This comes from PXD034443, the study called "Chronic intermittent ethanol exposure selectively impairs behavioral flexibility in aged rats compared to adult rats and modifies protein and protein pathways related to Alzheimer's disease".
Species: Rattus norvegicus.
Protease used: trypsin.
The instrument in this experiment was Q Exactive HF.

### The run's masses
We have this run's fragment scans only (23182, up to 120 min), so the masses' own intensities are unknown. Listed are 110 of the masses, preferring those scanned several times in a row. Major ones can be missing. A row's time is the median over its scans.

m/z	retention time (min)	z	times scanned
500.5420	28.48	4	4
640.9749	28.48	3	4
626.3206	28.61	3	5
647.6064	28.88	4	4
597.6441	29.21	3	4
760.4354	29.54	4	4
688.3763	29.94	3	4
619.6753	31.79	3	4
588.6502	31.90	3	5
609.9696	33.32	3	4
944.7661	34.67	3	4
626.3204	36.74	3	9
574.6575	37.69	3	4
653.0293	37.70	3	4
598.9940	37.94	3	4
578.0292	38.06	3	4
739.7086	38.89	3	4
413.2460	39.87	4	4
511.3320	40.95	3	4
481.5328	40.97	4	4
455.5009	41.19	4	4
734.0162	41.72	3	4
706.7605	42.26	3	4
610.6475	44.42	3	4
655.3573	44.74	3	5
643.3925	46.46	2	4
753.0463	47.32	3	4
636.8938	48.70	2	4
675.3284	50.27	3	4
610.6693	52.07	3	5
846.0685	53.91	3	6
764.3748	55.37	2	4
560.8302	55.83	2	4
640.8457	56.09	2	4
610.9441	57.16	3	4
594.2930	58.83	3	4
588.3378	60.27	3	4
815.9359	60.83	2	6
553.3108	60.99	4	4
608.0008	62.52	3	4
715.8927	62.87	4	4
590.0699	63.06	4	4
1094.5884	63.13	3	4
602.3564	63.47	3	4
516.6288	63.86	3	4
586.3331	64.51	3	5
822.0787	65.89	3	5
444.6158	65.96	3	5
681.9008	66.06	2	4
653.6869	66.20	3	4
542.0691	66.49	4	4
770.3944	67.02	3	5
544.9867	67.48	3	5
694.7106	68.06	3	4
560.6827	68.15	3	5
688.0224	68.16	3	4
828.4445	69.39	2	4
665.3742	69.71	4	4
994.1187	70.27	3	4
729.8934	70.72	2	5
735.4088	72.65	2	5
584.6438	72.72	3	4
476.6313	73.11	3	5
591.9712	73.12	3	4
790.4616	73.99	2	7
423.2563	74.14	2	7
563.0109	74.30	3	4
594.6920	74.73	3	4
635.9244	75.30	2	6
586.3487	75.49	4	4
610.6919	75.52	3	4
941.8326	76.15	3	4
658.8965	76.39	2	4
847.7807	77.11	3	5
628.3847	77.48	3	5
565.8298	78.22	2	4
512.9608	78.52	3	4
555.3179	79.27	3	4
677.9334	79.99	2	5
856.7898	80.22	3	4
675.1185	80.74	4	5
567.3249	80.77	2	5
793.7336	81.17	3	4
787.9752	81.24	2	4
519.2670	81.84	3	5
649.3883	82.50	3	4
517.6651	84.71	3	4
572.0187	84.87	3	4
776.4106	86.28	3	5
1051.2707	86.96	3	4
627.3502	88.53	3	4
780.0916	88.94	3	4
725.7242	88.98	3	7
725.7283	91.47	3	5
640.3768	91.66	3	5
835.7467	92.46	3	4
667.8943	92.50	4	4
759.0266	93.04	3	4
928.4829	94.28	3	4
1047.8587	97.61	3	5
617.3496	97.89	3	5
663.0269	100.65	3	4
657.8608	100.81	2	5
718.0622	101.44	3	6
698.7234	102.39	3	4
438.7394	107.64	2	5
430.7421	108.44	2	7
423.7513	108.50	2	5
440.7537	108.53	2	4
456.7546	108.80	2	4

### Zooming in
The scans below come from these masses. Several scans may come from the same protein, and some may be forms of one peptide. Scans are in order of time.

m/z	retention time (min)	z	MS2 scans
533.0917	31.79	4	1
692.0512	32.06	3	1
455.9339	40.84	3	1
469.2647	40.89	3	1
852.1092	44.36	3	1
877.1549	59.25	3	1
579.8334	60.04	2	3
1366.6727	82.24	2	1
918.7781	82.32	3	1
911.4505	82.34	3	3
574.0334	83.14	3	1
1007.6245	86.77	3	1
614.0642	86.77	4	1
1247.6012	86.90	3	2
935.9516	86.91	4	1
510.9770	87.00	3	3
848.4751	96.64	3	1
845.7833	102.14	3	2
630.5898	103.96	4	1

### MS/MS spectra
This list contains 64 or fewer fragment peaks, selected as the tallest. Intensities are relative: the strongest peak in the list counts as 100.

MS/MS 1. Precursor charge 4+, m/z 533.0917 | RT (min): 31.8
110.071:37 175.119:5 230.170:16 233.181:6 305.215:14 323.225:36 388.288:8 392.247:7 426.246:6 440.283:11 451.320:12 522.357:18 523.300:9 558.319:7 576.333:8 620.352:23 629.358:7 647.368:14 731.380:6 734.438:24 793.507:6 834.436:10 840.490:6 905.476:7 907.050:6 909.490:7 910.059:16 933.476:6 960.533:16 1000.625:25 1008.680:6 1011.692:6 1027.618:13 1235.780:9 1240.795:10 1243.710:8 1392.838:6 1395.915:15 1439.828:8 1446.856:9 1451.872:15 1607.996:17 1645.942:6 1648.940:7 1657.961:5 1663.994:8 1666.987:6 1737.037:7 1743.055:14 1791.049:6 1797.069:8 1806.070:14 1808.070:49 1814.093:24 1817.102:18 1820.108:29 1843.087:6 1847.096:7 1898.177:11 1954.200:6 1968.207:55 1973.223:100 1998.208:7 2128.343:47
Rank 1: (+304.21)-K(+304.21)K(+304.21)PEPDAK(+304.21), good
Source protein: Protein SPT2 homolog (Spty2d1, A0A8I6AF29)
Marked peaks: 734.438 -> y_4, 620.352 -> y_3-NH3, 522.357 -> y_2, 1607.996 -> b_6, 960.533 -> y_6, 1395.915 -> b_4, 305.215 -> intact tag, 451.320 -> y_1, 1392.838 -> y_7

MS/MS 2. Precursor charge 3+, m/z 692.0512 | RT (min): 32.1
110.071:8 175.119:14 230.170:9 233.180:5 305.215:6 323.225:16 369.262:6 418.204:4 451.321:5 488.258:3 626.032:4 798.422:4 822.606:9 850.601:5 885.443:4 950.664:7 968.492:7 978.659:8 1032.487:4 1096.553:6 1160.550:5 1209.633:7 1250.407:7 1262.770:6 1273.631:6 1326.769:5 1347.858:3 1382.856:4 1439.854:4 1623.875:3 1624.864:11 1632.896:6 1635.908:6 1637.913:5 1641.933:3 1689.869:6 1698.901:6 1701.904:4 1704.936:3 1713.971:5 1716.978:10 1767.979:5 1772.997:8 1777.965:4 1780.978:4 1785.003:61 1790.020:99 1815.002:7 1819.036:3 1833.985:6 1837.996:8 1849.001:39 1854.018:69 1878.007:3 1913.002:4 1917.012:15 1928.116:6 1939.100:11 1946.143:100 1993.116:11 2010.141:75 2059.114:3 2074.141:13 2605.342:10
Rank 1: (+304.21)-K(+304.21)IQM(+15.99)SNLM(+15.99)NQAR, good
Source protein: V-type proton ATPase subunit E 1 (Atp6v1e1, Q6PCU2)
Marked peaks: 175.119 -> y_1, 2074.141 -> precursor, 822.606 -> a_2, 978.659 -> b_3, 950.664 -> a_3, 305.215 -> intact tag, 1262.770 -> b_6-CH4SO, 369.262 -> b_1 2+, 1273.631 -> y_11-CH4SO, 1160.550 -> y_10-CH4SO, 1326.769 -> b_6, 850.601 -> b_2, 798.422 -> y_7-CH4SO, 1439.854 -> b_7, 1032.487 -> y_9-CH4SO, 488.258 -> y_4

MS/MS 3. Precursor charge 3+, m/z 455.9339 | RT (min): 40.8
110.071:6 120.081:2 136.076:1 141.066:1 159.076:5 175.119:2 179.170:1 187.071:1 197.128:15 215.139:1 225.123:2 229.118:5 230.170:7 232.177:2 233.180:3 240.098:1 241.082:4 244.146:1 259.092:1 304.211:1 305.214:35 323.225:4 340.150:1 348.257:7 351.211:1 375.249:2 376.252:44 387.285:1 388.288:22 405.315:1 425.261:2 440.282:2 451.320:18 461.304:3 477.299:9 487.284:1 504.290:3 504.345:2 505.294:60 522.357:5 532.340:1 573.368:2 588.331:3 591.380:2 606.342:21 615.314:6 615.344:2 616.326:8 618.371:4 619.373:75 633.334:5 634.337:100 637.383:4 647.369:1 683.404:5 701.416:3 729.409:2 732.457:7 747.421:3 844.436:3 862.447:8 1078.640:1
Rank 1: (+304.21)-AEEID(-18.01)AK(+304.21), good
Source protein: V-type proton ATPase subunit E 1 (Atp6v1e1, Q6PCU2)
Marked peaks: 634.337 -> b_3, 619.373 -> y_3, 505.294 -> b_2, 376.252 -> b_1, 305.214 -> intact tag, 606.342 -> a_3, 451.320 -> y_1, 477.299 -> a_2, 616.326 -> b_3-H2O, 732.457 -> y_4, 348.257 -> a_1, 522.357 -> y_2, 241.082 -> internal EE-H2O, 844.436 -> b_5, 747.421 -> b_4, 504.345 -> y_2-H2O, 729.409 -> b_4-H2O, 340.150 -> internal EID(-18.01), 487.284 -> b_2-H2O, 259.092 -> internal EE

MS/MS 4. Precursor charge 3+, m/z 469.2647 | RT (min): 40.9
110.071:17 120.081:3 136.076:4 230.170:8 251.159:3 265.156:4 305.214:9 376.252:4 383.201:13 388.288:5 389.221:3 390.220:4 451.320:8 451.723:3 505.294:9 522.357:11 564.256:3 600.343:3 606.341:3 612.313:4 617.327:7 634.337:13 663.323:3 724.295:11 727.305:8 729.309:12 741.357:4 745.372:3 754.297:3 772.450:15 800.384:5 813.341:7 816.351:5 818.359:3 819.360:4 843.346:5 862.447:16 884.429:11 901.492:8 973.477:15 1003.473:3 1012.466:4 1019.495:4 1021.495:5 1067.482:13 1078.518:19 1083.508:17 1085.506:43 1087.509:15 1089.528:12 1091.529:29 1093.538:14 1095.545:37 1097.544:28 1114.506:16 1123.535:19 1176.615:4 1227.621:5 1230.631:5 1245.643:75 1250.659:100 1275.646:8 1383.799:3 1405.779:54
Rank 1: (+304.21)-AEEIDAK(+304.21) with a sodium ion in place of a proton (+21.982 Da) (unlocalised), tentative
Source protein: V-type proton ATPase subunit E 1 (Atp6v1e1, Q6PCU2), if the peptide is right
Marked peaks: 1405.779 -> precursor, 772.450 -> y_4, 634.337 -> b_3, 522.357 -> y_2, 884.429 -> b_5, 505.294 -> b_2, 305.214 -> intact tag, 451.320 -> y_1, 901.492 -> y_5, 376.252 -> b_1, 606.341 -> a_3

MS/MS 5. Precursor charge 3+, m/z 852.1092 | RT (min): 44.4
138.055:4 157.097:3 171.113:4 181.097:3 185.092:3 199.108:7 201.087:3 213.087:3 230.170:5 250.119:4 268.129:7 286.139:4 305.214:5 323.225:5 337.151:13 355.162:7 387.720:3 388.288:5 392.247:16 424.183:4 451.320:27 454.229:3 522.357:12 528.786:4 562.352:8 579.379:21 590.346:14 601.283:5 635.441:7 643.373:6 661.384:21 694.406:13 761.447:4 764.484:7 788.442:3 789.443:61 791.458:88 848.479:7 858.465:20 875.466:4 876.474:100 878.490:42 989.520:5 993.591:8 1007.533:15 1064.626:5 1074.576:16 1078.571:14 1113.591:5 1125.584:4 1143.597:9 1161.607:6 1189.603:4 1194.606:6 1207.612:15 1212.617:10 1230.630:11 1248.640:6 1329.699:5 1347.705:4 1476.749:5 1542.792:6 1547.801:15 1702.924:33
Rank 1: (+304.21)-SPTAQSPTSSVEAESPDQK(+304.21), firm
Source protein: GRAM domain containing 2B (Gramd2b, A0A0G2K8Q2)
Marked peaks: 876.474 -> b_6, 791.458 -> y_4, 789.443 -> b_5, 878.490 -> y_5, 451.320 -> y_1, 661.384 -> b_4, 579.379 -> y_2, 858.465 -> b_6-H2O, 392.247 -> b_1, 1074.576 -> b_8, 1007.533 -> y_6, 1207.612 -> y_8, 1547.801 -> b_13, 590.346 -> b_3, 1078.571 -> y_7, 694.406 -> y_3, 1230.630 -> b_10-H2O, 1143.597 -> b_9-H2O, 562.352 -> a_3, 268.129 -> internal SPT-H2O, 848.479 -> a_6, 199.108 -> internal PT, 643.373 -> b_4-H2O, 1248.640 -> b_10, 1161.607 -> b_9, 989.520 -> y_6-H2O, 305.214 -> intact tag, 601.283 -> internal PTSSVE, 1476.749 -> b_12, 1329.699 -> b_11-H2O, 1189.603 -> y_8-H2O, 1347.705 -> b_11, 761.447 -> a_5, 171.113 -> internal PT-CO, 286.139 -> internal SPT, 185.092 -> internal SP, 157.097 -> internal SP-CO, 201.087 -> internal EA, 213.087 -> internal PD, 181.097 -> internal PT-H2O, 387.720 -> y_4-NH3 2+

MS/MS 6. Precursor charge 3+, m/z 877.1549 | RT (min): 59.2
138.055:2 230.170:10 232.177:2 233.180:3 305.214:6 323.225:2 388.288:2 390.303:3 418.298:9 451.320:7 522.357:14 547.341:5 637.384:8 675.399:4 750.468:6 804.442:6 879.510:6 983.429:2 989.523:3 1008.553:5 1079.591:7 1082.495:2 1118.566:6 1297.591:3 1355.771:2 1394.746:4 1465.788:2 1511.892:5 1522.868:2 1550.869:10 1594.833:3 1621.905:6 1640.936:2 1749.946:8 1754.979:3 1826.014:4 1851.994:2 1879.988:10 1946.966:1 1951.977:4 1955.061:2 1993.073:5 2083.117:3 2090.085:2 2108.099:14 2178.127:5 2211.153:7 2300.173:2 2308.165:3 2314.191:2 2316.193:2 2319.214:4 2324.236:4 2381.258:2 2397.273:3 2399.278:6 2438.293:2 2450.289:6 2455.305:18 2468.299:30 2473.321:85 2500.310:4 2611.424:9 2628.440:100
Compared with scan 3, the neutral mass is about 1263.66 Da heavier. Shared peaks include that scan's y_1 and y_2. Shifted by that mass: that scan's b_5 to 2108.099 (b_13 here).
Rank 1: (+304.21)-IEQEANEK(+304.21)AEEIDAK(+304.21), firm
Source protein: V-type proton ATPase subunit E 1 (Atp6v1e1, Q6PCU2)
Marked peaks: 522.357 -> y_2, 2108.099 -> b_13, 1879.988 -> b_11, 1550.869 -> b_8, 418.298 -> b_1, 637.384 -> y_3, 451.320 -> y_1, 1079.591 -> y_7, 305.214 -> intact tag, 750.468 -> y_4, 804.442 -> b_4, 1118.566 -> b_7, 879.510 -> y_5, 1621.905 -> b_9, 1008.553 -> y_6, 547.341 -> b_2, 1993.073 -> b_12, 1511.892 -> y_8, 1826.014 -> y_11, 675.399 -> b_3, 390.303 -> a_1, 1754.979 -> y_10, 989.523 -> b_6, 2083.117 -> y_13, 1640.936 -> y_9, 1522.868 -> a_8, 1851.994 -> a_11, 1955.061 -> y_12, 2090.085 -> b_13-H2O

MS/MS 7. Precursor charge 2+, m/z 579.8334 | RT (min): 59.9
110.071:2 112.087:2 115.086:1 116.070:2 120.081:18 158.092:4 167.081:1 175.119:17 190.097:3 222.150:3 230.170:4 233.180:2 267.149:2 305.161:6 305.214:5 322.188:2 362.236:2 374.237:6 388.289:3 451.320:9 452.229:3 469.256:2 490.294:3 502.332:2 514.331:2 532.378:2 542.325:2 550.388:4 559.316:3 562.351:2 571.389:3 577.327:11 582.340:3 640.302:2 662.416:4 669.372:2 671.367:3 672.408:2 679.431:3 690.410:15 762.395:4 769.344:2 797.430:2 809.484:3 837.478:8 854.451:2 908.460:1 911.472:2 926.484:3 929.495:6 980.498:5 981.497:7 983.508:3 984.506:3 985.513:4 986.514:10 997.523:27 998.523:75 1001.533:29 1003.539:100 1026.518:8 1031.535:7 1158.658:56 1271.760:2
Rank 1: (+304.21)-GQSLFFR, firm
Source protein: Putative protein-lysine deacylase ABHD14B (Abhd14b, Q6DGG1)
Marked peaks: 1158.658 -> precursor, 120.081 -> F immonium, 175.119 -> y_1, 690.410 -> b_4, 577.327 -> b_3, 837.478 -> b_5, 305.161 -> y_2-NH3, 305.214 -> intact tag, 662.416 -> a_4, 158.092 -> y_1-NH3, 452.229 -> y_3-NH3, 490.294 -> b_2, 809.484 -> a_5, 582.340 -> y_4, 559.316 -> b_3-H2O, 669.372 -> y_5, 469.256 -> y_3, 322.188 -> y_2, 797.430 -> y_6, 362.236 -> b_1, 112.087 -> R-NH3 immonium

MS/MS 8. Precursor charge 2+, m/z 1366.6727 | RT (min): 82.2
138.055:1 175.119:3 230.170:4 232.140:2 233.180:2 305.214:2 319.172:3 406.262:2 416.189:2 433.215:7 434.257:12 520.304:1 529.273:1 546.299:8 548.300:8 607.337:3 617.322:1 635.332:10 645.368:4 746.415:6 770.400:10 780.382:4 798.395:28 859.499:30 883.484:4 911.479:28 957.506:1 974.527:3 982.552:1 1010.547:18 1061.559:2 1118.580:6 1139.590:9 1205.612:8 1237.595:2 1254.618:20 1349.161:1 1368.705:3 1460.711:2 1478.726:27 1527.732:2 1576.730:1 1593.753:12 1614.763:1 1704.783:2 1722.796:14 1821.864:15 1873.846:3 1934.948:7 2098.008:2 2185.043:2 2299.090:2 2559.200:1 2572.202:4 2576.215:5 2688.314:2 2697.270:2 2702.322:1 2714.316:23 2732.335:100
Rank 1: (+304.21)-ENSYIVEDIC(+57.02)SGSDLTVINSGR, firm
Source protein: Phospholipid phosphatase-related protein type 4 (Plppr4, G3V864)
Marked peaks: 2732.335 -> precursor, 859.499 -> y_8, 911.479 -> b_5, 798.395 -> b_4, 1478.726 -> y_14, 1254.618 -> b_8, 1010.547 -> b_6, 1821.864 -> y_17, 1722.796 -> y_16, 1593.753 -> y_15, 434.257 -> b_1, 635.332 -> b_3, 770.400 -> a_4, 1139.590 -> b_7, 546.299 -> y_5, 548.300 -> b_2, 1205.612 -> y_12, 433.215 -> y_4, 1934.948 -> y_18, 1118.580 -> y_11, 746.415 -> y_7, 780.382 -> b_4-H2O, 645.368 -> y_6, 883.484 -> a_5, 175.119 -> y_1, 1873.846 -> b_14, 607.337 -> a_3, 319.172 -> y_3, 974.527 -> y_9, 2098.008 -> y_19, 1704.783 -> y_16-H2O, 1527.732 -> b_10, 1061.559 -> y_10, 406.262 -> a_1, 305.214 -> intact tag, 2185.043 -> y_20, 416.189 -> y_4-NH3, 2299.090 -> y_21, 1460.711 -> y_14-H2O, 1237.595 -> b_8-NH3, 232.140 -> y_2, 1576.730 -> y_15-NH3, 957.506 -> y_9-NH3, 1614.763 -> b_11, 529.273 -> y_5-NH3, 617.322 -> b_3-H2O, 982.552 -> a_6, 520.304 -> a_2

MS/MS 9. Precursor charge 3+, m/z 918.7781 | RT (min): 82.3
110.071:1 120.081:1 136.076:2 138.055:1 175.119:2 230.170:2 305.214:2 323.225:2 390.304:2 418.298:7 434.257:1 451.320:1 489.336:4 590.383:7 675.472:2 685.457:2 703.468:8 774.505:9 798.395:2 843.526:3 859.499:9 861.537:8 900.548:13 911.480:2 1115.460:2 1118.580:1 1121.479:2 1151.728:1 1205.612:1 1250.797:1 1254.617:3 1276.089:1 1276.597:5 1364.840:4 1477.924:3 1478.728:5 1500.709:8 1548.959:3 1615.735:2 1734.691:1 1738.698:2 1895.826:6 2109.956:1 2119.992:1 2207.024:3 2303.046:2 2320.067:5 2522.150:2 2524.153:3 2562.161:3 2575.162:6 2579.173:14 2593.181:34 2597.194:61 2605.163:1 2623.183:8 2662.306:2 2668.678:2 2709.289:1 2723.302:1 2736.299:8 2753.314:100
Rank 1: (+304.21)-ENSYIVEDIC(+57.02)SGSDLTVINSGR + a sodium ion in place of a proton (+21.982 Da) (site open), tentative
Source protein: Phospholipid phosphatase-related protein type 4 (Plppr4, G3V864), if the peptide is right
Marked peaks: 859.499 -> y_8, 1895.826 -> b_14, 1276.597 -> b_8, 1478.728 -> y_14, 2207.024 -> y_20, 1615.735 -> y_15, 911.480 -> b_5, 798.395 -> b_4, 175.119 -> y_1, 305.214 -> intact tag, 136.076 -> Y immonium, 2303.046 -> y_21-H2O, 2109.956 -> b_16, 434.257 -> b_1, 1205.612 -> y_12, 1118.580 -> y_11, 2119.992 -> y_19

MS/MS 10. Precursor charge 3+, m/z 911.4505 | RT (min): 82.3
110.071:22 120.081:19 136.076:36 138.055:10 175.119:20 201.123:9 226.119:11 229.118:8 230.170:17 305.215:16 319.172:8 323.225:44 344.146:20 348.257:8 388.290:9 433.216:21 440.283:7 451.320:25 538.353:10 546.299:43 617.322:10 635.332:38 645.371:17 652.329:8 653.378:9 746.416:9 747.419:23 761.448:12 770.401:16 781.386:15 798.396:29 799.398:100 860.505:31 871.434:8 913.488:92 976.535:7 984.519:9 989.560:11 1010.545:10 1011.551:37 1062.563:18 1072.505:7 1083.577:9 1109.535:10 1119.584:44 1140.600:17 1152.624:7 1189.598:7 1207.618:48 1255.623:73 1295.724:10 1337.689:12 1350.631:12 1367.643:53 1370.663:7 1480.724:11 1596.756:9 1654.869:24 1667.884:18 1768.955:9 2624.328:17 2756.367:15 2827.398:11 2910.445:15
Same neutral mass as scan 8, in a different charge state and at about the same time. Shared peaks include that scan's b_4, b_6, y_1, y_3, y_4, y_5, y_6 and y_7.
Rank 1: (+304.21)-ENSYIVEDIC(+57.02)SGSDLTVINSGR, good
Source protein: Phospholipid phosphatase-related protein type 4 (Plppr4, G3V864)
Marked peaks: 546.299 -> y_5, 635.332 -> b_3, 136.076 -> Y immonium, 798.396 -> b_4, 433.216 -> y_4, 175.119 -> y_1, 645.371 -> y_6, 305.215 -> intact tag, 770.401 -> a_4, 617.322 -> b_3-H2O, 1010.545 -> b_6, 1596.756 -> b_11-H2O, 746.416 -> y_7, 319.172 -> y_3

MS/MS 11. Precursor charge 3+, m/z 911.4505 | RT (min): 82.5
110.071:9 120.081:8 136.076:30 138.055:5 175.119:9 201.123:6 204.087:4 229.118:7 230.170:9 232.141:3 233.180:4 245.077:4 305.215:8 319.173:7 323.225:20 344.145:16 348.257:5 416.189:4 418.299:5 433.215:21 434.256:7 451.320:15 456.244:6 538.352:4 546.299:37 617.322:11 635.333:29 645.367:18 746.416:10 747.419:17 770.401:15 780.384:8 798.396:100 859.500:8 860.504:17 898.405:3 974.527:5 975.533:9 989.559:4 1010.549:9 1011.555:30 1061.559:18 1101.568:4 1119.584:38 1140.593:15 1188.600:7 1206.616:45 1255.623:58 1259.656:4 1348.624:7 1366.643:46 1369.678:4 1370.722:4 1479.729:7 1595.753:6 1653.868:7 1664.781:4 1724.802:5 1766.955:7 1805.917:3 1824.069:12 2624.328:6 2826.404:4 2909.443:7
The same precursor as scan 10 and at about the same time. Recurring here: that scan's b_4, b_6, y_1, y_3, y_4, y_5, y_6 and y_7.
Rank 1: (+304.21)-ENSYIVEDIC(+57.02)SGSDLTVINSGR, firm
Source protein: Phospholipid phosphatase-related protein type 4 (Plppr4, G3V864)
Marked peaks: 798.396 -> b_4, 546.299 -> y_5, 136.076 -> Y immonium, 635.333 -> b_3, 433.215 -> y_4, 645.367 -> y_6, 1061.559 -> y_10, 344.145 -> internal VED, 770.401 -> a_4, 617.322 -> b_3-H2O, 746.416 -> y_7, 1010.549 -> b_6, 175.119 -> y_1, 780.384 -> b_4-H2O, 859.500 -> y_8, 305.215 -> intact tag, 229.118 -> internal VE, 1348.624 -> y_13-NH3, 434.256 -> b_1, 319.173 -> y_3, 201.123 -> internal TV, 974.527 -> y_9, 416.189 -> y_4-NH3, 245.077 -> internal ED, 232.141 -> y_2

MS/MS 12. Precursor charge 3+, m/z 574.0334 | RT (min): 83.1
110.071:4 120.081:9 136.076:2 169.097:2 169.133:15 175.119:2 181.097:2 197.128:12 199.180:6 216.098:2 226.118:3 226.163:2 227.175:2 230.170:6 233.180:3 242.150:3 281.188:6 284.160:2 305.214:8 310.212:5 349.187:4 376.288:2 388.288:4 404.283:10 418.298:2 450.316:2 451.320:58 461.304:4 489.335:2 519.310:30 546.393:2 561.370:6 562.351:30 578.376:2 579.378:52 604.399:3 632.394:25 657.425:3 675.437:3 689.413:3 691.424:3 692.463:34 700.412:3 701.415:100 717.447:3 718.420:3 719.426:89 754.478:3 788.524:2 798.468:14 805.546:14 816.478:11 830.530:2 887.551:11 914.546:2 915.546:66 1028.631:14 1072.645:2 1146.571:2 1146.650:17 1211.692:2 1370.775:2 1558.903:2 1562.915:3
Rank 1: (+304.21)-VDISPVLLQK(+304.21), firm
Source protein: Double-strand break repair protein MRE11 (Mre11, Q9JIM0)
Marked peaks: 701.415 -> b_4-H2O, 719.426 -> b_4, 915.546 -> b_6, 451.320 -> y_1, 579.378 -> y_2, 692.463 -> y_3, 519.310 -> b_2, 562.351 -> y_2-NH3, 632.394 -> b_3, 169.133 -> internal PV-CO, 798.468 -> b_5-H2O, 1028.631 -> b_7, 805.546 -> y_4, 197.128 -> internal PV, 887.551 -> a_6, 816.478 -> b_5, 404.283 -> b_1, 305.214 -> intact tag, 199.180 -> internal LL-CO, 561.370 -> y_2-H2O, 310.212 -> internal PVL, 242.150 -> internal LQ, 604.399 -> a_3, 675.437 -> y_3-NH3, 227.175 -> internal LL, 226.163 -> y_1 2+, 788.524 -> y_4-NH3, 376.288 -> a_1, 284.160 -> internal SPV

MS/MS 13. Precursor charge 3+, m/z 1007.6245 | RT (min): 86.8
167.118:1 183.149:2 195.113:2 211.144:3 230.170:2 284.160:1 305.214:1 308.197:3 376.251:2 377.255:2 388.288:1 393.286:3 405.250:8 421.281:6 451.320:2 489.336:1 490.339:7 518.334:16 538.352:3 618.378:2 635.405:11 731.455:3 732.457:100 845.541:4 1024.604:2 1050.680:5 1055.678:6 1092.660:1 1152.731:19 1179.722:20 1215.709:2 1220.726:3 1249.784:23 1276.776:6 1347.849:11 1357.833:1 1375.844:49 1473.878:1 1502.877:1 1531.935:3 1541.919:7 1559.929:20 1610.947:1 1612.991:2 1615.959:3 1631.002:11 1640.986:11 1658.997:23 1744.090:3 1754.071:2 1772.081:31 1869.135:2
Rank 1: (+304.21)-ALEK(+304.21)EPVPSVLPPPLIPPSK(+304.21), firm
Source protein: Epidermal growth factor receptor substrate 15-like 1 (Eps15l1, A0A8I6A726)
Marked peaks: 732.457 -> y_4, 1375.844 -> b_7, 1772.081 -> b_11, 1658.997 -> b_10, 1249.784 -> y_9, 1179.722 -> b_5, 1559.929 -> b_9, 1152.731 -> y_8, 518.334 -> internal PPPLI, 1347.849 -> a_7, 1640.986 -> b_10-H2O, 1631.002 -> a_10, 635.405 -> y_3, 405.250 -> internal LPPP, 1541.919 -> b_9-H2O, 421.281 -> internal PPLI, 1276.776 -> b_6, 1055.678 -> y_7, 1050.680 -> b_4, 845.541 -> y_5, 1531.935 -> y_12-NH3, 1744.090 -> a_11, 211.144 -> internal LP, 308.197 -> internal LPP, 538.352 -> y_2, 451.320 -> y_1, 195.113 -> internal PP, 1754.071 -> b_11-H2O, 618.378 -> b_3, 1869.135 -> b_12, 376.251 -> b_1, 183.149 -> internal LP-CO, 284.160 -> internal VPS, 305.214 -> intact tag, 167.118 -> internal PP-CO, 1357.833 -> b_7-H2O, 489.336 -> b_2

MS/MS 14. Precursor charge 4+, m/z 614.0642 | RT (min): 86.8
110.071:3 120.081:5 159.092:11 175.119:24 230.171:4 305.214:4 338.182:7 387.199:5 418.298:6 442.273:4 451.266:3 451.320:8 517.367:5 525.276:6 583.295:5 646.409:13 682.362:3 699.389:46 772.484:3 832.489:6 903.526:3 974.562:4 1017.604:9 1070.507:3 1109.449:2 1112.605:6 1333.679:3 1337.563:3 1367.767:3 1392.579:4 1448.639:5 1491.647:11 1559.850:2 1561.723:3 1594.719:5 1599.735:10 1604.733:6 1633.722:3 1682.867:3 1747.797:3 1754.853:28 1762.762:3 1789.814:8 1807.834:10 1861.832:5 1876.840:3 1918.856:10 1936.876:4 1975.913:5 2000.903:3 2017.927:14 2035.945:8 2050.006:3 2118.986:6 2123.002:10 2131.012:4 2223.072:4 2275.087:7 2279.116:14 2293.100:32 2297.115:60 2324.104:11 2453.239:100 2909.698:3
Rank 1: (+304.21)-LVEWIVMQC(+57.02)GPDVGRPDR + a sodium ion in place of a proton (+21.982 Da) (site open), tentative
Source protein: Transgelin (Tagln, P31232), if the peptide is right
Marked peaks: 2453.239 -> precursor, 699.389 -> y_6, 1754.853 -> b_12, 175.119 -> y_1, 2279.116 -> b_17, 2017.927 -> y_17-H2O, 646.409 -> b_3, 159.092 -> W immonium, 1491.647 -> y_13-NH3, 1918.856 -> y_16-H2O, 1807.834 -> y_15, 1789.814 -> y_15-H2O, 2035.945 -> y_17, 1604.733 -> y_14-NH3, 418.298 -> b_1, 832.489 -> b_4, 517.367 -> b_2, 387.199 -> y_3, 583.295 -> y_5-NH3, 1392.579 -> y_12-NH3, 305.214 -> intact tag, 1936.876 -> y_16, 682.362 -> y_6-NH3, 2050.006 -> b_15-NH3

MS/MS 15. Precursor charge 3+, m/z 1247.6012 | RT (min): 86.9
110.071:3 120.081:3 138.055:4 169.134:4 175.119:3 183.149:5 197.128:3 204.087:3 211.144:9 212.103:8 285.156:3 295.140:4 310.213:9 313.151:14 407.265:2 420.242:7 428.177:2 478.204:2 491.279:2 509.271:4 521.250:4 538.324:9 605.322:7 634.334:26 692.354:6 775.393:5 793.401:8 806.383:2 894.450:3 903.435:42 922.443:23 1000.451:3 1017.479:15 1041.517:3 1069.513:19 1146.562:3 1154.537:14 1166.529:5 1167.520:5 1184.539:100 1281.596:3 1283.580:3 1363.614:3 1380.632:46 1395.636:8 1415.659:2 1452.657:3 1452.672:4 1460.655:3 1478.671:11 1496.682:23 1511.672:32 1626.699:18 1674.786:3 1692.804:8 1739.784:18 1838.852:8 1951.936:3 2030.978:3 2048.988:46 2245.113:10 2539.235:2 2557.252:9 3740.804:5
Rank 1: (+304.21)-DANSTEFDPNTPVPLVIDMPEHNPGDLGGTMR, firm
Source protein: CTP synthase 2 (Ctps2, Q5U2N0)
Marked peaks: 1184.539 -> b_8, 2048.988 -> y_19, 1380.632 -> y_13, 903.435 -> y_9, 1511.672 -> y_14, 634.334 -> y_6, 922.443 -> b_6, 1496.682 -> b_11, 1069.513 -> b_7, 1626.699 -> y_15, 1739.784 -> y_16, 1017.479 -> y_10, 1154.537 -> y_11, 313.151 -> internal PNT, 1478.671 -> b_11-H2O, 2245.113 -> y_21, 310.213 -> internal VPL, 211.144 -> internal PL, 2557.252 -> y_24, 538.324 -> internal PLVID, 1692.804 -> b_13, 1395.636 -> b_10, 212.103 -> internal PN, 1838.852 -> y_17, 793.401 -> b_5, 420.242 -> b_1, 605.322 -> b_3, 692.354 -> b_4, 1167.520 -> b_8-NH3, 1166.529 -> b_8-H2O, 183.149 -> internal PL-CO, 775.393 -> b_5-H2O, 3740.804 -> precursor, 169.134 -> internal PV-CO, 509.271 -> internal PNTPV, 295.140 -> internal PNT-H2O, 521.250 -> y_5, 1283.580 -> y_12, 110.071 -> H immonium, 175.119 -> y_1, 1041.517 -> a_7, 894.450 -> a_6, 2030.978 -> y_19-H2O, 1674.786 -> b_13-H2O, 1000.451 -> y_10-NH3, 1363.614 -> y_13-NH3, 1281.596 -> b_9, 197.128 -> internal PV, 120.081 -> F immonium, 1951.936 -> y_18, 491.279 -> b_2, 478.204 -> internal PEHN, 2539.235 -> y_24-H2O, 407.265 -> internal PVPL, 428.177 -> internal DPNT, 806.383 -> y_8

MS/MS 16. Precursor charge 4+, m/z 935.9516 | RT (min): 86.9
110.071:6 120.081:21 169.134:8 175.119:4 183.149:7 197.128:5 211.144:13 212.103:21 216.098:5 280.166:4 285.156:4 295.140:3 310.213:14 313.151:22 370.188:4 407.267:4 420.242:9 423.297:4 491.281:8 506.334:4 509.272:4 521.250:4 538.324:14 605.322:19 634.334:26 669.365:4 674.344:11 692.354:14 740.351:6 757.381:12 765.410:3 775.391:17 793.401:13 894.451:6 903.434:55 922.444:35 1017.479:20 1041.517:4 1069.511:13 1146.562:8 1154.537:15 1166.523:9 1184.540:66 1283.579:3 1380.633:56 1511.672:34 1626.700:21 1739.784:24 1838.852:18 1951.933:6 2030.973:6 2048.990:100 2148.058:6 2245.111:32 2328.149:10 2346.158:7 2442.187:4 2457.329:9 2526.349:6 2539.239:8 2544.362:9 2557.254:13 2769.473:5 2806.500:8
The same neutral mass as scan 15, in a different charge state and at about the same time. Recurring here: that scan's y_14, y_15, y_16, y_17, y_18, y_19, y_21 and y_24.
Rank 1: (+304.21)-DANSTEFDPNTPVPLVIDMPEHNPGDLGGTMR, firm
Source protein: CTP synthase 2 (Ctps2, Q5U2N0)
Marked peaks: 2048.990 -> y_19, 1184.540 -> b_8, 1380.633 -> y_13, 903.434 -> y_9, 922.444 -> b_6, 1511.672 -> y_14, 2245.111 -> y_21, 634.334 -> y_6, 1739.784 -> y_16, 313.151 -> internal PNT, 1626.700 -> y_15, 120.081 -> F immonium, 212.103 -> internal PN, 1017.479 -> y_10, 605.322 -> b_3, 1838.852 -> y_17, 775.391 -> b_5-H2O, 1154.537 -> y_11, 310.213 -> internal VPL, 692.354 -> b_4, 538.324 -> internal PLVID, 793.401 -> b_5, 211.144 -> internal PL, 2557.254 -> y_24, 1069.511 -> b_7, 674.344 -> b_4-H2O, 2328.149 -> y_22-H2O, 420.242 -> b_1, 1166.523 -> b_8-H2O, 169.134 -> internal PV-CO, 2539.239 -> y_24-H2O, 491.281 -> b_2, 183.149 -> internal PL-CO, 2346.158 -> y_22, 110.071 -> H immonium, 2148.058 -> y_20, 1951.933 -> y_18, 894.451 -> a_6, 2030.973 -> y_19-H2O, 197.128 -> internal PV, 216.098 -> internal NT, 521.250 -> y_5, 509.272 -> internal PNTPV, 2442.187 -> y_23-H2O, 669.365 -> internal PLVIDM, 407.267 -> internal PVPL, 506.334 -> internal PVPLV, 423.297 -> internal PLVI, 175.119 -> y_1, 1041.517 -> a_7, 295.140 -> internal PNT-H2O, 1283.579 -> y_12, 765.410 -> a_5

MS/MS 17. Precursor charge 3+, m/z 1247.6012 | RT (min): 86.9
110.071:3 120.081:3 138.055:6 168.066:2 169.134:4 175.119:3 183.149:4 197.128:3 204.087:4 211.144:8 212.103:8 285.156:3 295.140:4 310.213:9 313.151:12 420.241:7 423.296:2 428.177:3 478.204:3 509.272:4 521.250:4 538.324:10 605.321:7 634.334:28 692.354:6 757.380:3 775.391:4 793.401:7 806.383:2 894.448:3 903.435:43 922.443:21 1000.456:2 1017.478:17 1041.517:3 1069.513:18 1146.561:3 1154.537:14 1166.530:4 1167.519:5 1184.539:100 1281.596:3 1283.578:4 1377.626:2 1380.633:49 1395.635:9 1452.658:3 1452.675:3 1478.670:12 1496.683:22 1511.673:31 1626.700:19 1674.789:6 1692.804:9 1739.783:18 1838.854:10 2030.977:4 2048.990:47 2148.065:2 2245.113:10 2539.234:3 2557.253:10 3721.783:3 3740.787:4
The same precursor as scan 15 and at about the same time. The peaks in common include that scan's y_13, y_14, y_15, y_16, y_17, y_19, y_21 and y_24.
Rank 1: (+304.21)-DANSTEFDPNTPVPLVIDMPEHNPGDLGGTMR, firm
Source protein: CTP synthase 2 (Ctps2, Q5U2N0)
Marked peaks: 1184.539 -> b_8, 1380.633 -> y_13, 2048.990 -> y_19, 903.435 -> y_9, 1511.673 -> y_14, 634.334 -> y_6, 1496.683 -> b_11, 922.443 -> b_6, 1626.700 -> y_15, 1069.513 -> b_7, 1739.783 -> y_16, 1017.478 -> y_10, 1154.537 -> y_11, 1478.670 -> b_11-H2O, 313.151 -> internal PNT, 2557.253 -> y_24, 538.324 -> internal PLVID, 2245.113 -> y_21, 1838.854 -> y_17, 310.213 -> internal VPL, 1395.635 -> b_10, 1692.804 -> b_13, 211.144 -> internal PL, 212.103 -> internal PN, 793.401 -> b_5, 605.321 -> b_3, 420.241 -> b_1, 692.354 -> b_4, 1674.789 -> b_13-H2O, 1167.519 -> b_8-NH3, 183.149 -> internal PL-CO, 169.134 -> internal PV-CO, 1166.530 -> b_8-H2O, 295.140 -> internal PNT-H2O, 509.272 -> internal PNTPV, 2030.977 -> y_19-H2O, 521.250 -> y_5, 3740.787 -> precursor, 775.391 -> b_5-H2O, 1283.578 -> y_12, 175.119 -> y_1, 110.071 -> H immonium, 2539.234 -> y_24-H2O, 1281.596 -> b_9, 894.448 -> a_6, 478.204 -> internal PEHN, 1041.517 -> a_7, 428.177 -> internal DPNT, 120.081 -> F immonium, 197.128 -> internal PV, 1000.456 -> y_10-NH3, 1377.626 -> b_10-H2O, 806.383 -> y_8, 423.296 -> internal PLVI, 2148.065 -> y_20

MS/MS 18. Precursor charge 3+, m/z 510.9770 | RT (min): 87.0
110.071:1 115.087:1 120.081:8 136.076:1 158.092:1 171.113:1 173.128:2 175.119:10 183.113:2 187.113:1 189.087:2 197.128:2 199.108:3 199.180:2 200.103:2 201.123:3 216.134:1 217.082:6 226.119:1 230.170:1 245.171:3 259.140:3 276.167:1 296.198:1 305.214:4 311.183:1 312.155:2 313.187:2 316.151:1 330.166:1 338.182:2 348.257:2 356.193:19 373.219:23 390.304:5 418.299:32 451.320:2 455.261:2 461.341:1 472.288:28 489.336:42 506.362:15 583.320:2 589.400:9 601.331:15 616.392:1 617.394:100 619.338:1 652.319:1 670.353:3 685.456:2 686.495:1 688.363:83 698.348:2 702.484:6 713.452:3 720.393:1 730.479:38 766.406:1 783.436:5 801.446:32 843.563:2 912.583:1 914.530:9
Rank 1: (+304.21)-LAQLLSEVPTR, firm
Source protein: KIAA1549 homolog (Kiaa1549, D3Z9D0)
Marked peaks: 617.394 -> b_3, 688.363 -> y_6, 489.336 -> b_2, 730.479 -> b_4, 801.446 -> y_7, 418.299 -> b_1, 472.288 -> y_4, 373.219 -> y_3, 356.193 -> y_3-NH3, 601.331 -> y_5, 175.119 -> y_1, 589.400 -> a_3, 914.530 -> y_8, 217.082 -> internal SE, 702.484 -> a_4, 390.304 -> a_1, 783.436 -> y_7-H2O, 305.214 -> intact tag, 670.353 -> y_6-H2O, 713.452 -> b_4-NH3, 259.140 -> y_2-NH3, 199.108 -> internal PT, 201.123 -> internal LS, 189.087 -> internal SE-CO, 200.103 -> internal AQ, 313.187 -> internal AQL, 455.261 -> y_4-NH3, 583.320 -> y_5-H2O, 183.113 -> internal LS-H2O, 197.128 -> internal VP, 843.563 -> b_5, 312.155 -> internal LSE-H2O, 173.128 -> internal LS-CO, 187.113 -> y_3 2+, 158.092 -> y_1-NH3, 171.113 -> internal PT-CO, 461.341 -> a_2, 316.151 -> internal SEV, 330.166 -> internal LSE, 912.583 -> b_6-H2O, 276.167 -> y_2

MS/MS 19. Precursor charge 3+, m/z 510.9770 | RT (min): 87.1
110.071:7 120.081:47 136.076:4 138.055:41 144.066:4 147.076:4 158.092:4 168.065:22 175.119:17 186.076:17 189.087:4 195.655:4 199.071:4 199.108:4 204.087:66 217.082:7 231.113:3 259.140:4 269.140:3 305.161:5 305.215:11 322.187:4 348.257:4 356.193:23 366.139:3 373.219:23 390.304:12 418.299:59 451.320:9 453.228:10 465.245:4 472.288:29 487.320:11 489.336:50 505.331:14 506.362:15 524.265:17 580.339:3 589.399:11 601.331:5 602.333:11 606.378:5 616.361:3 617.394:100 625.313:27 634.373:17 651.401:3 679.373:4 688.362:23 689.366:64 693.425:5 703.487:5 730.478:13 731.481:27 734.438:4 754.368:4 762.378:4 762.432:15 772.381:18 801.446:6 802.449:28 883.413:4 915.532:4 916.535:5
The same precursor as scan 18 and at about the same time. The peaks in common include scan 18's b_3, b_4, y_1, y_3, y_4, y_5, y_6 and y_7.
Rank 1: (+304.21)-LAQLLSEVPTR, firm
Source protein: KIAA1549 homolog (Kiaa1549, D3Z9D0)
Marked peaks: 617.394 -> b_3, 418.299 -> b_1, 489.336 -> b_2, 472.288 -> y_4, 356.193 -> y_3-NH3, 373.219 -> y_3, 688.362 -> y_6, 175.119 -> y_1, 730.478 -> b_4, 390.304 -> a_1, 305.215 -> intact tag, 589.399 -> a_3, 801.446 -> y_7, 601.331 -> y_5, 259.140 -> y_2-NH3, 158.092 -> y_1-NH3

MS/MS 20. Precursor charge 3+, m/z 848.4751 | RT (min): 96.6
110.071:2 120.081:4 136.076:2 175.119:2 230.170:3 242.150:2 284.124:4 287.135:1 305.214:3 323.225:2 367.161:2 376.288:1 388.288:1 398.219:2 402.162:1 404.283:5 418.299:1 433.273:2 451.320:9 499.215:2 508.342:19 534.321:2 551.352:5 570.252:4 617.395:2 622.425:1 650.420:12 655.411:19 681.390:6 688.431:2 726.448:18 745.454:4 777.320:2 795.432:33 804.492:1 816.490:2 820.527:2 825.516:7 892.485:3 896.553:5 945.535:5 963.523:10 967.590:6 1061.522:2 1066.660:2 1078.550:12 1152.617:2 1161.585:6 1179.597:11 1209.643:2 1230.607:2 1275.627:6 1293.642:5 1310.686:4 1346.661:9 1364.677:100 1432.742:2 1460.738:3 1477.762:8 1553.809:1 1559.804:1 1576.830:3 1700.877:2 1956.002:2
Rank 1: (+304.21)-QTFNPADTNALVAAVAFGK(+304.21), firm
Source protein: Mediator of RNA polymerase II transcription subunit 8 (Med8, A0A8I6AU03)
Marked peaks: 1364.677 -> b_10, 795.432 -> b_4, 508.342 -> y_2, 655.411 -> y_3, 726.448 -> y_4, 1078.550 -> b_7, 1179.597 -> b_8, 963.523 -> b_6, 1346.661 -> b_10-H2O, 451.320 -> y_1, 1477.762 -> b_11, 825.516 -> y_5, 681.390 -> b_3, 1275.627 -> b_9-H2O, 1161.585 -> b_8-H2O, 967.590 -> y_7, 1293.642 -> b_9, 896.553 -> y_6, 284.124 -> internal PAD, 120.081 -> F immonium, 570.252 -> internal PADTNA, 1576.830 -> b_12, 305.214 -> intact tag, 892.485 -> b_5, 1460.738 -> b_11-NH3, 499.215 -> internal PADTN, 1066.660 -> y_8, 433.273 -> b_1, 1061.522 -> b_7-NH3, 242.150 -> internal VAA, 534.321 -> b_2, 1559.804 -> b_12-NH3, 287.135 -> internal TNA, 402.162 -> internal ADTN

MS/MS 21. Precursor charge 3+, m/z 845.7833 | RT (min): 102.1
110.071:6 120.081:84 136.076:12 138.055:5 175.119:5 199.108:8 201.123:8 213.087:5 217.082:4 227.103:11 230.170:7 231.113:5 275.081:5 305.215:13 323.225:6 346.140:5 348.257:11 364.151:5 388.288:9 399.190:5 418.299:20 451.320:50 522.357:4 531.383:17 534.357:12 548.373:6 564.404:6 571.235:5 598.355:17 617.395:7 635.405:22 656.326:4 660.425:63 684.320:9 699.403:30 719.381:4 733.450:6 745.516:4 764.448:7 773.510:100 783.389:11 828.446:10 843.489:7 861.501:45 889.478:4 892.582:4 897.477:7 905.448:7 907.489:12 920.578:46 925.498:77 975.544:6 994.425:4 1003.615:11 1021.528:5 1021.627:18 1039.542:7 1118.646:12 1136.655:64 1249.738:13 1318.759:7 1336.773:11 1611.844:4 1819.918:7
Rank 1: (+304.21)-LLELFTDLSC(+57.02)NPETM(+15.99)K(+304.21), firm
Source protein: BRO1 domain-containing protein BROX (Brox, Q4V8K5)
Marked peaks: 773.510 -> b_4, 120.081 -> F immonium, 925.498 -> y_5, 1136.655 -> b_7, 660.425 -> b_3, 451.320 -> y_1, 920.578 -> b_5, 861.501 -> y_5-CH4SO, 699.403 -> y_3, 635.405 -> y_3-CH4SO, 418.299 -> b_1, 1021.627 -> b_6, 598.355 -> y_2, 531.383 -> b_2, 1249.738 -> b_8, 305.215 -> intact tag, 1118.646 -> b_7-H2O, 534.357 -> y_2-CH4SO, 907.489 -> y_5-H2O, 1003.615 -> b_6-H2O, 227.103 -> internal PE, 1336.773 -> b_9, 828.446 -> y_4, 199.108 -> internal PE-CO, 201.123 -> internal LS, 1318.759 -> b_9-H2O, 1819.918 -> b_13-NH3, 764.448 -> y_4-CH4SO, 1039.542 -> y_6, 975.544 -> y_6-CH4SO, 1021.528 -> y_6-H2O, 275.081 -> internal C(+57.02)N, 346.140 -> internal FTD-H2O, 364.151 -> internal FTD, 892.582 -> a_5, 217.082 -> internal TD, 745.516 -> a_4

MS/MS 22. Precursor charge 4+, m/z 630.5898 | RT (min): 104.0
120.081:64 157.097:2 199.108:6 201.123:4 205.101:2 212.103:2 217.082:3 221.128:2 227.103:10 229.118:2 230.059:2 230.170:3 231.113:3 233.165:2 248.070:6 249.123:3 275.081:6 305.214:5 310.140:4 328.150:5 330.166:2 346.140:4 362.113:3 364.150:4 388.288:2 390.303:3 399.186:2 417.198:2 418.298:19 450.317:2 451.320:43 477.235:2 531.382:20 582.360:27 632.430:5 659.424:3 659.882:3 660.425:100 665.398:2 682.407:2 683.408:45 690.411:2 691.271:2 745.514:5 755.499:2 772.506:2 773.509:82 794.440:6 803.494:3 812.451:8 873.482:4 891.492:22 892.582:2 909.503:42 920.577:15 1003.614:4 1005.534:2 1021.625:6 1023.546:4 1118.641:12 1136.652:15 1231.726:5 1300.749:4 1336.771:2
Against scan 21, the neutral mass is about 16.00 Da lighter. The peaks in common include scan 21's b_2, b_3, b_4, b_5, b_6, b_7, b_9 and y_1. Shifted by that mass: scan 21's y_2 to 582.360, y_3 to 683.408, y_4 to 812.451, y_5 to 909.503, y_6 to 1023.546.
Rank 1: (+304.21)-LLELFTDLSC(+57.02)NPETMK(+304.21), firm
Source protein: BRO1 domain-containing protein BROX (Brox, Q4V8K5)
Marked peaks: 660.425 -> b_3, 773.509 -> b_4, 120.081 -> F immonium, 683.408 -> y_3, 451.320 -> y_1, 909.503 -> y_5, 582.360 -> y_2, 891.492 -> y_5-H2O, 531.382 -> b_2, 418.298 -> b_1, 920.577 -> b_5, 1136.652 -> b_7, 1118.641 -> b_7-H2O, 227.103 -> internal PE, 812.451 -> y_4, 794.440 -> y_4-H2O, 248.070 -> internal SC(+57.02), 1021.625 -> b_6, 275.081 -> internal C(+57.02)N, 199.108 -> internal PE-CO, 745.514 -> a_4, 1231.726 -> b_8-H2O, 328.150 -> internal PET, 632.430 -> a_3, 305.214 -> intact tag, 201.123 -> internal LS, 1023.546 -> y_6, 364.150 -> internal FTD, 346.140 -> internal FTD-H2O, 1003.614 -> b_6-H2O, 310.140 -> internal PET-H2O, 390.303 -> a_1, 217.082 -> internal TD, 362.113 -> internal SC(+57.02)N, 249.123 -> internal FT, 231.113 -> internal FT-H2O, 892.582 -> a_5, 229.118 -> internal DL, 665.398 -> y_3-H2O, 755.499 -> b_4-H2O, 230.059 -> internal SC(+57.02)-H2O, 330.166 -> internal TDL, 1336.771 -> b_9, 221.128 -> internal FT-CO, 212.103 -> internal NP, 1005.534 -> y_6-H2O, 477.235 -> internal LFTD, 417.198 -> internal TDLS

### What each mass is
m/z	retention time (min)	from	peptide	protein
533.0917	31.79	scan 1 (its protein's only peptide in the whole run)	(+304.21)-K(+304.21)K(+304.21)PEPDAK(+304.21)	Spty2d1 (rests on one peptide)
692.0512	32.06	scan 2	(+304.21)-K(+304.21)IQM(+15.99)SNLM(+15.99)NQAR	Atp6v1e1
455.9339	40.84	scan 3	(+304.21)-AEEID(-18.01)AK(+304.21)	Atp6v1e1
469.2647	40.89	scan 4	(+304.21)-AEEIDAK(+304.21) with a sodium ion in place of a proton (+21.982 Da) (unlocalised) (only a guess)	Atp6v1e1, if the peptide is right
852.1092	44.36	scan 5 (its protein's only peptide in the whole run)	(+304.21)-SPTAQSPTSSVEAESPDQK(+304.21)	Gramd2b (rests on one peptide)
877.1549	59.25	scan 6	(+304.21)-IEQEANEK(+304.21)AEEIDAK(+304.21)	Atp6v1e1
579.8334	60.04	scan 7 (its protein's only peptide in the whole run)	(+304.21)-GQSLFFR	Abhd14b (rests on one peptide)
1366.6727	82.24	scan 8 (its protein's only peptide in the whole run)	(+304.21)-ENSYIVEDIC(+57.02)SGSDLTVINSGR	Plppr4 (rests on one peptide)
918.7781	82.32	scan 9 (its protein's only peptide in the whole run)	(+304.21)-ENSYIVEDIC(+57.02)SGSDLTVINSGR plus a sodium ion in place of a proton (+21.982 Da), site not determined (only a guess)	Plppr4, if the peptide is right (rests on one peptide)
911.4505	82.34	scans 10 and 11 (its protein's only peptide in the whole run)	(+304.21)-ENSYIVEDIC(+57.02)SGSDLTVINSGR	Plppr4 (rests on one peptide)
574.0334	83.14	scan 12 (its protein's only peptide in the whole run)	(+304.21)-VDISPVLLQK(+304.21)	Mre11 (rests on one peptide)
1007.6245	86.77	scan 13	(+304.21)-ALEK(+304.21)EPVPSVLPPPLIPPSK(+304.21)	Eps15l1
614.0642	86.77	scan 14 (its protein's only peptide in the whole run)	(+304.21)-LVEWIVMQC(+57.02)GPDVGRPDR with a sodium ion in place of a proton (+21.982 Da); the site is not settled (only a guess)	Tagln, if the peptide is right (rests on one peptide)
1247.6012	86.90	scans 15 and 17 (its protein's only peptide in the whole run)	(+304.21)-DANSTEFDPNTPVPLVIDMPEHNPGDLGGTMR	Ctps2 (rests on one peptide)
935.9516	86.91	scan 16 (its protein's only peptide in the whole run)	(+304.21)-DANSTEFDPNTPVPLVIDMPEHNPGDLGGTMR	Ctps2 (rests on one peptide)
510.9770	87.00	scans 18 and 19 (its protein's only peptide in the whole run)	(+304.21)-LAQLLSEVPTR	KIAA1549 homolog (D3Z9D0) (rests on one peptide)
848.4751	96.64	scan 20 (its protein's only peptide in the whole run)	(+304.21)-QTFNPADTNALVAAVAFGK(+304.21)	Med8 (rests on one peptide)
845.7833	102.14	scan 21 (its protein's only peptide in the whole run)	(+304.21)-LLELFTDLSC(+57.02)NPETM(+15.99)K(+304.21)	Brox (rests on one peptide)
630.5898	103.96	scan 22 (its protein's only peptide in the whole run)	(+304.21)-LLELFTDLSC(+57.02)NPETMK(+304.21)	Brox (rests on one peptide)

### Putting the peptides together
- Scans 2, 3 and 6: 3 peptides of V-type proton ATPase subunit E 1 (Atp6v1e1, Q6PCU2). These scans cover residues 19-33 and 69-80 of its 226 residues. Scan 4 may belong here too.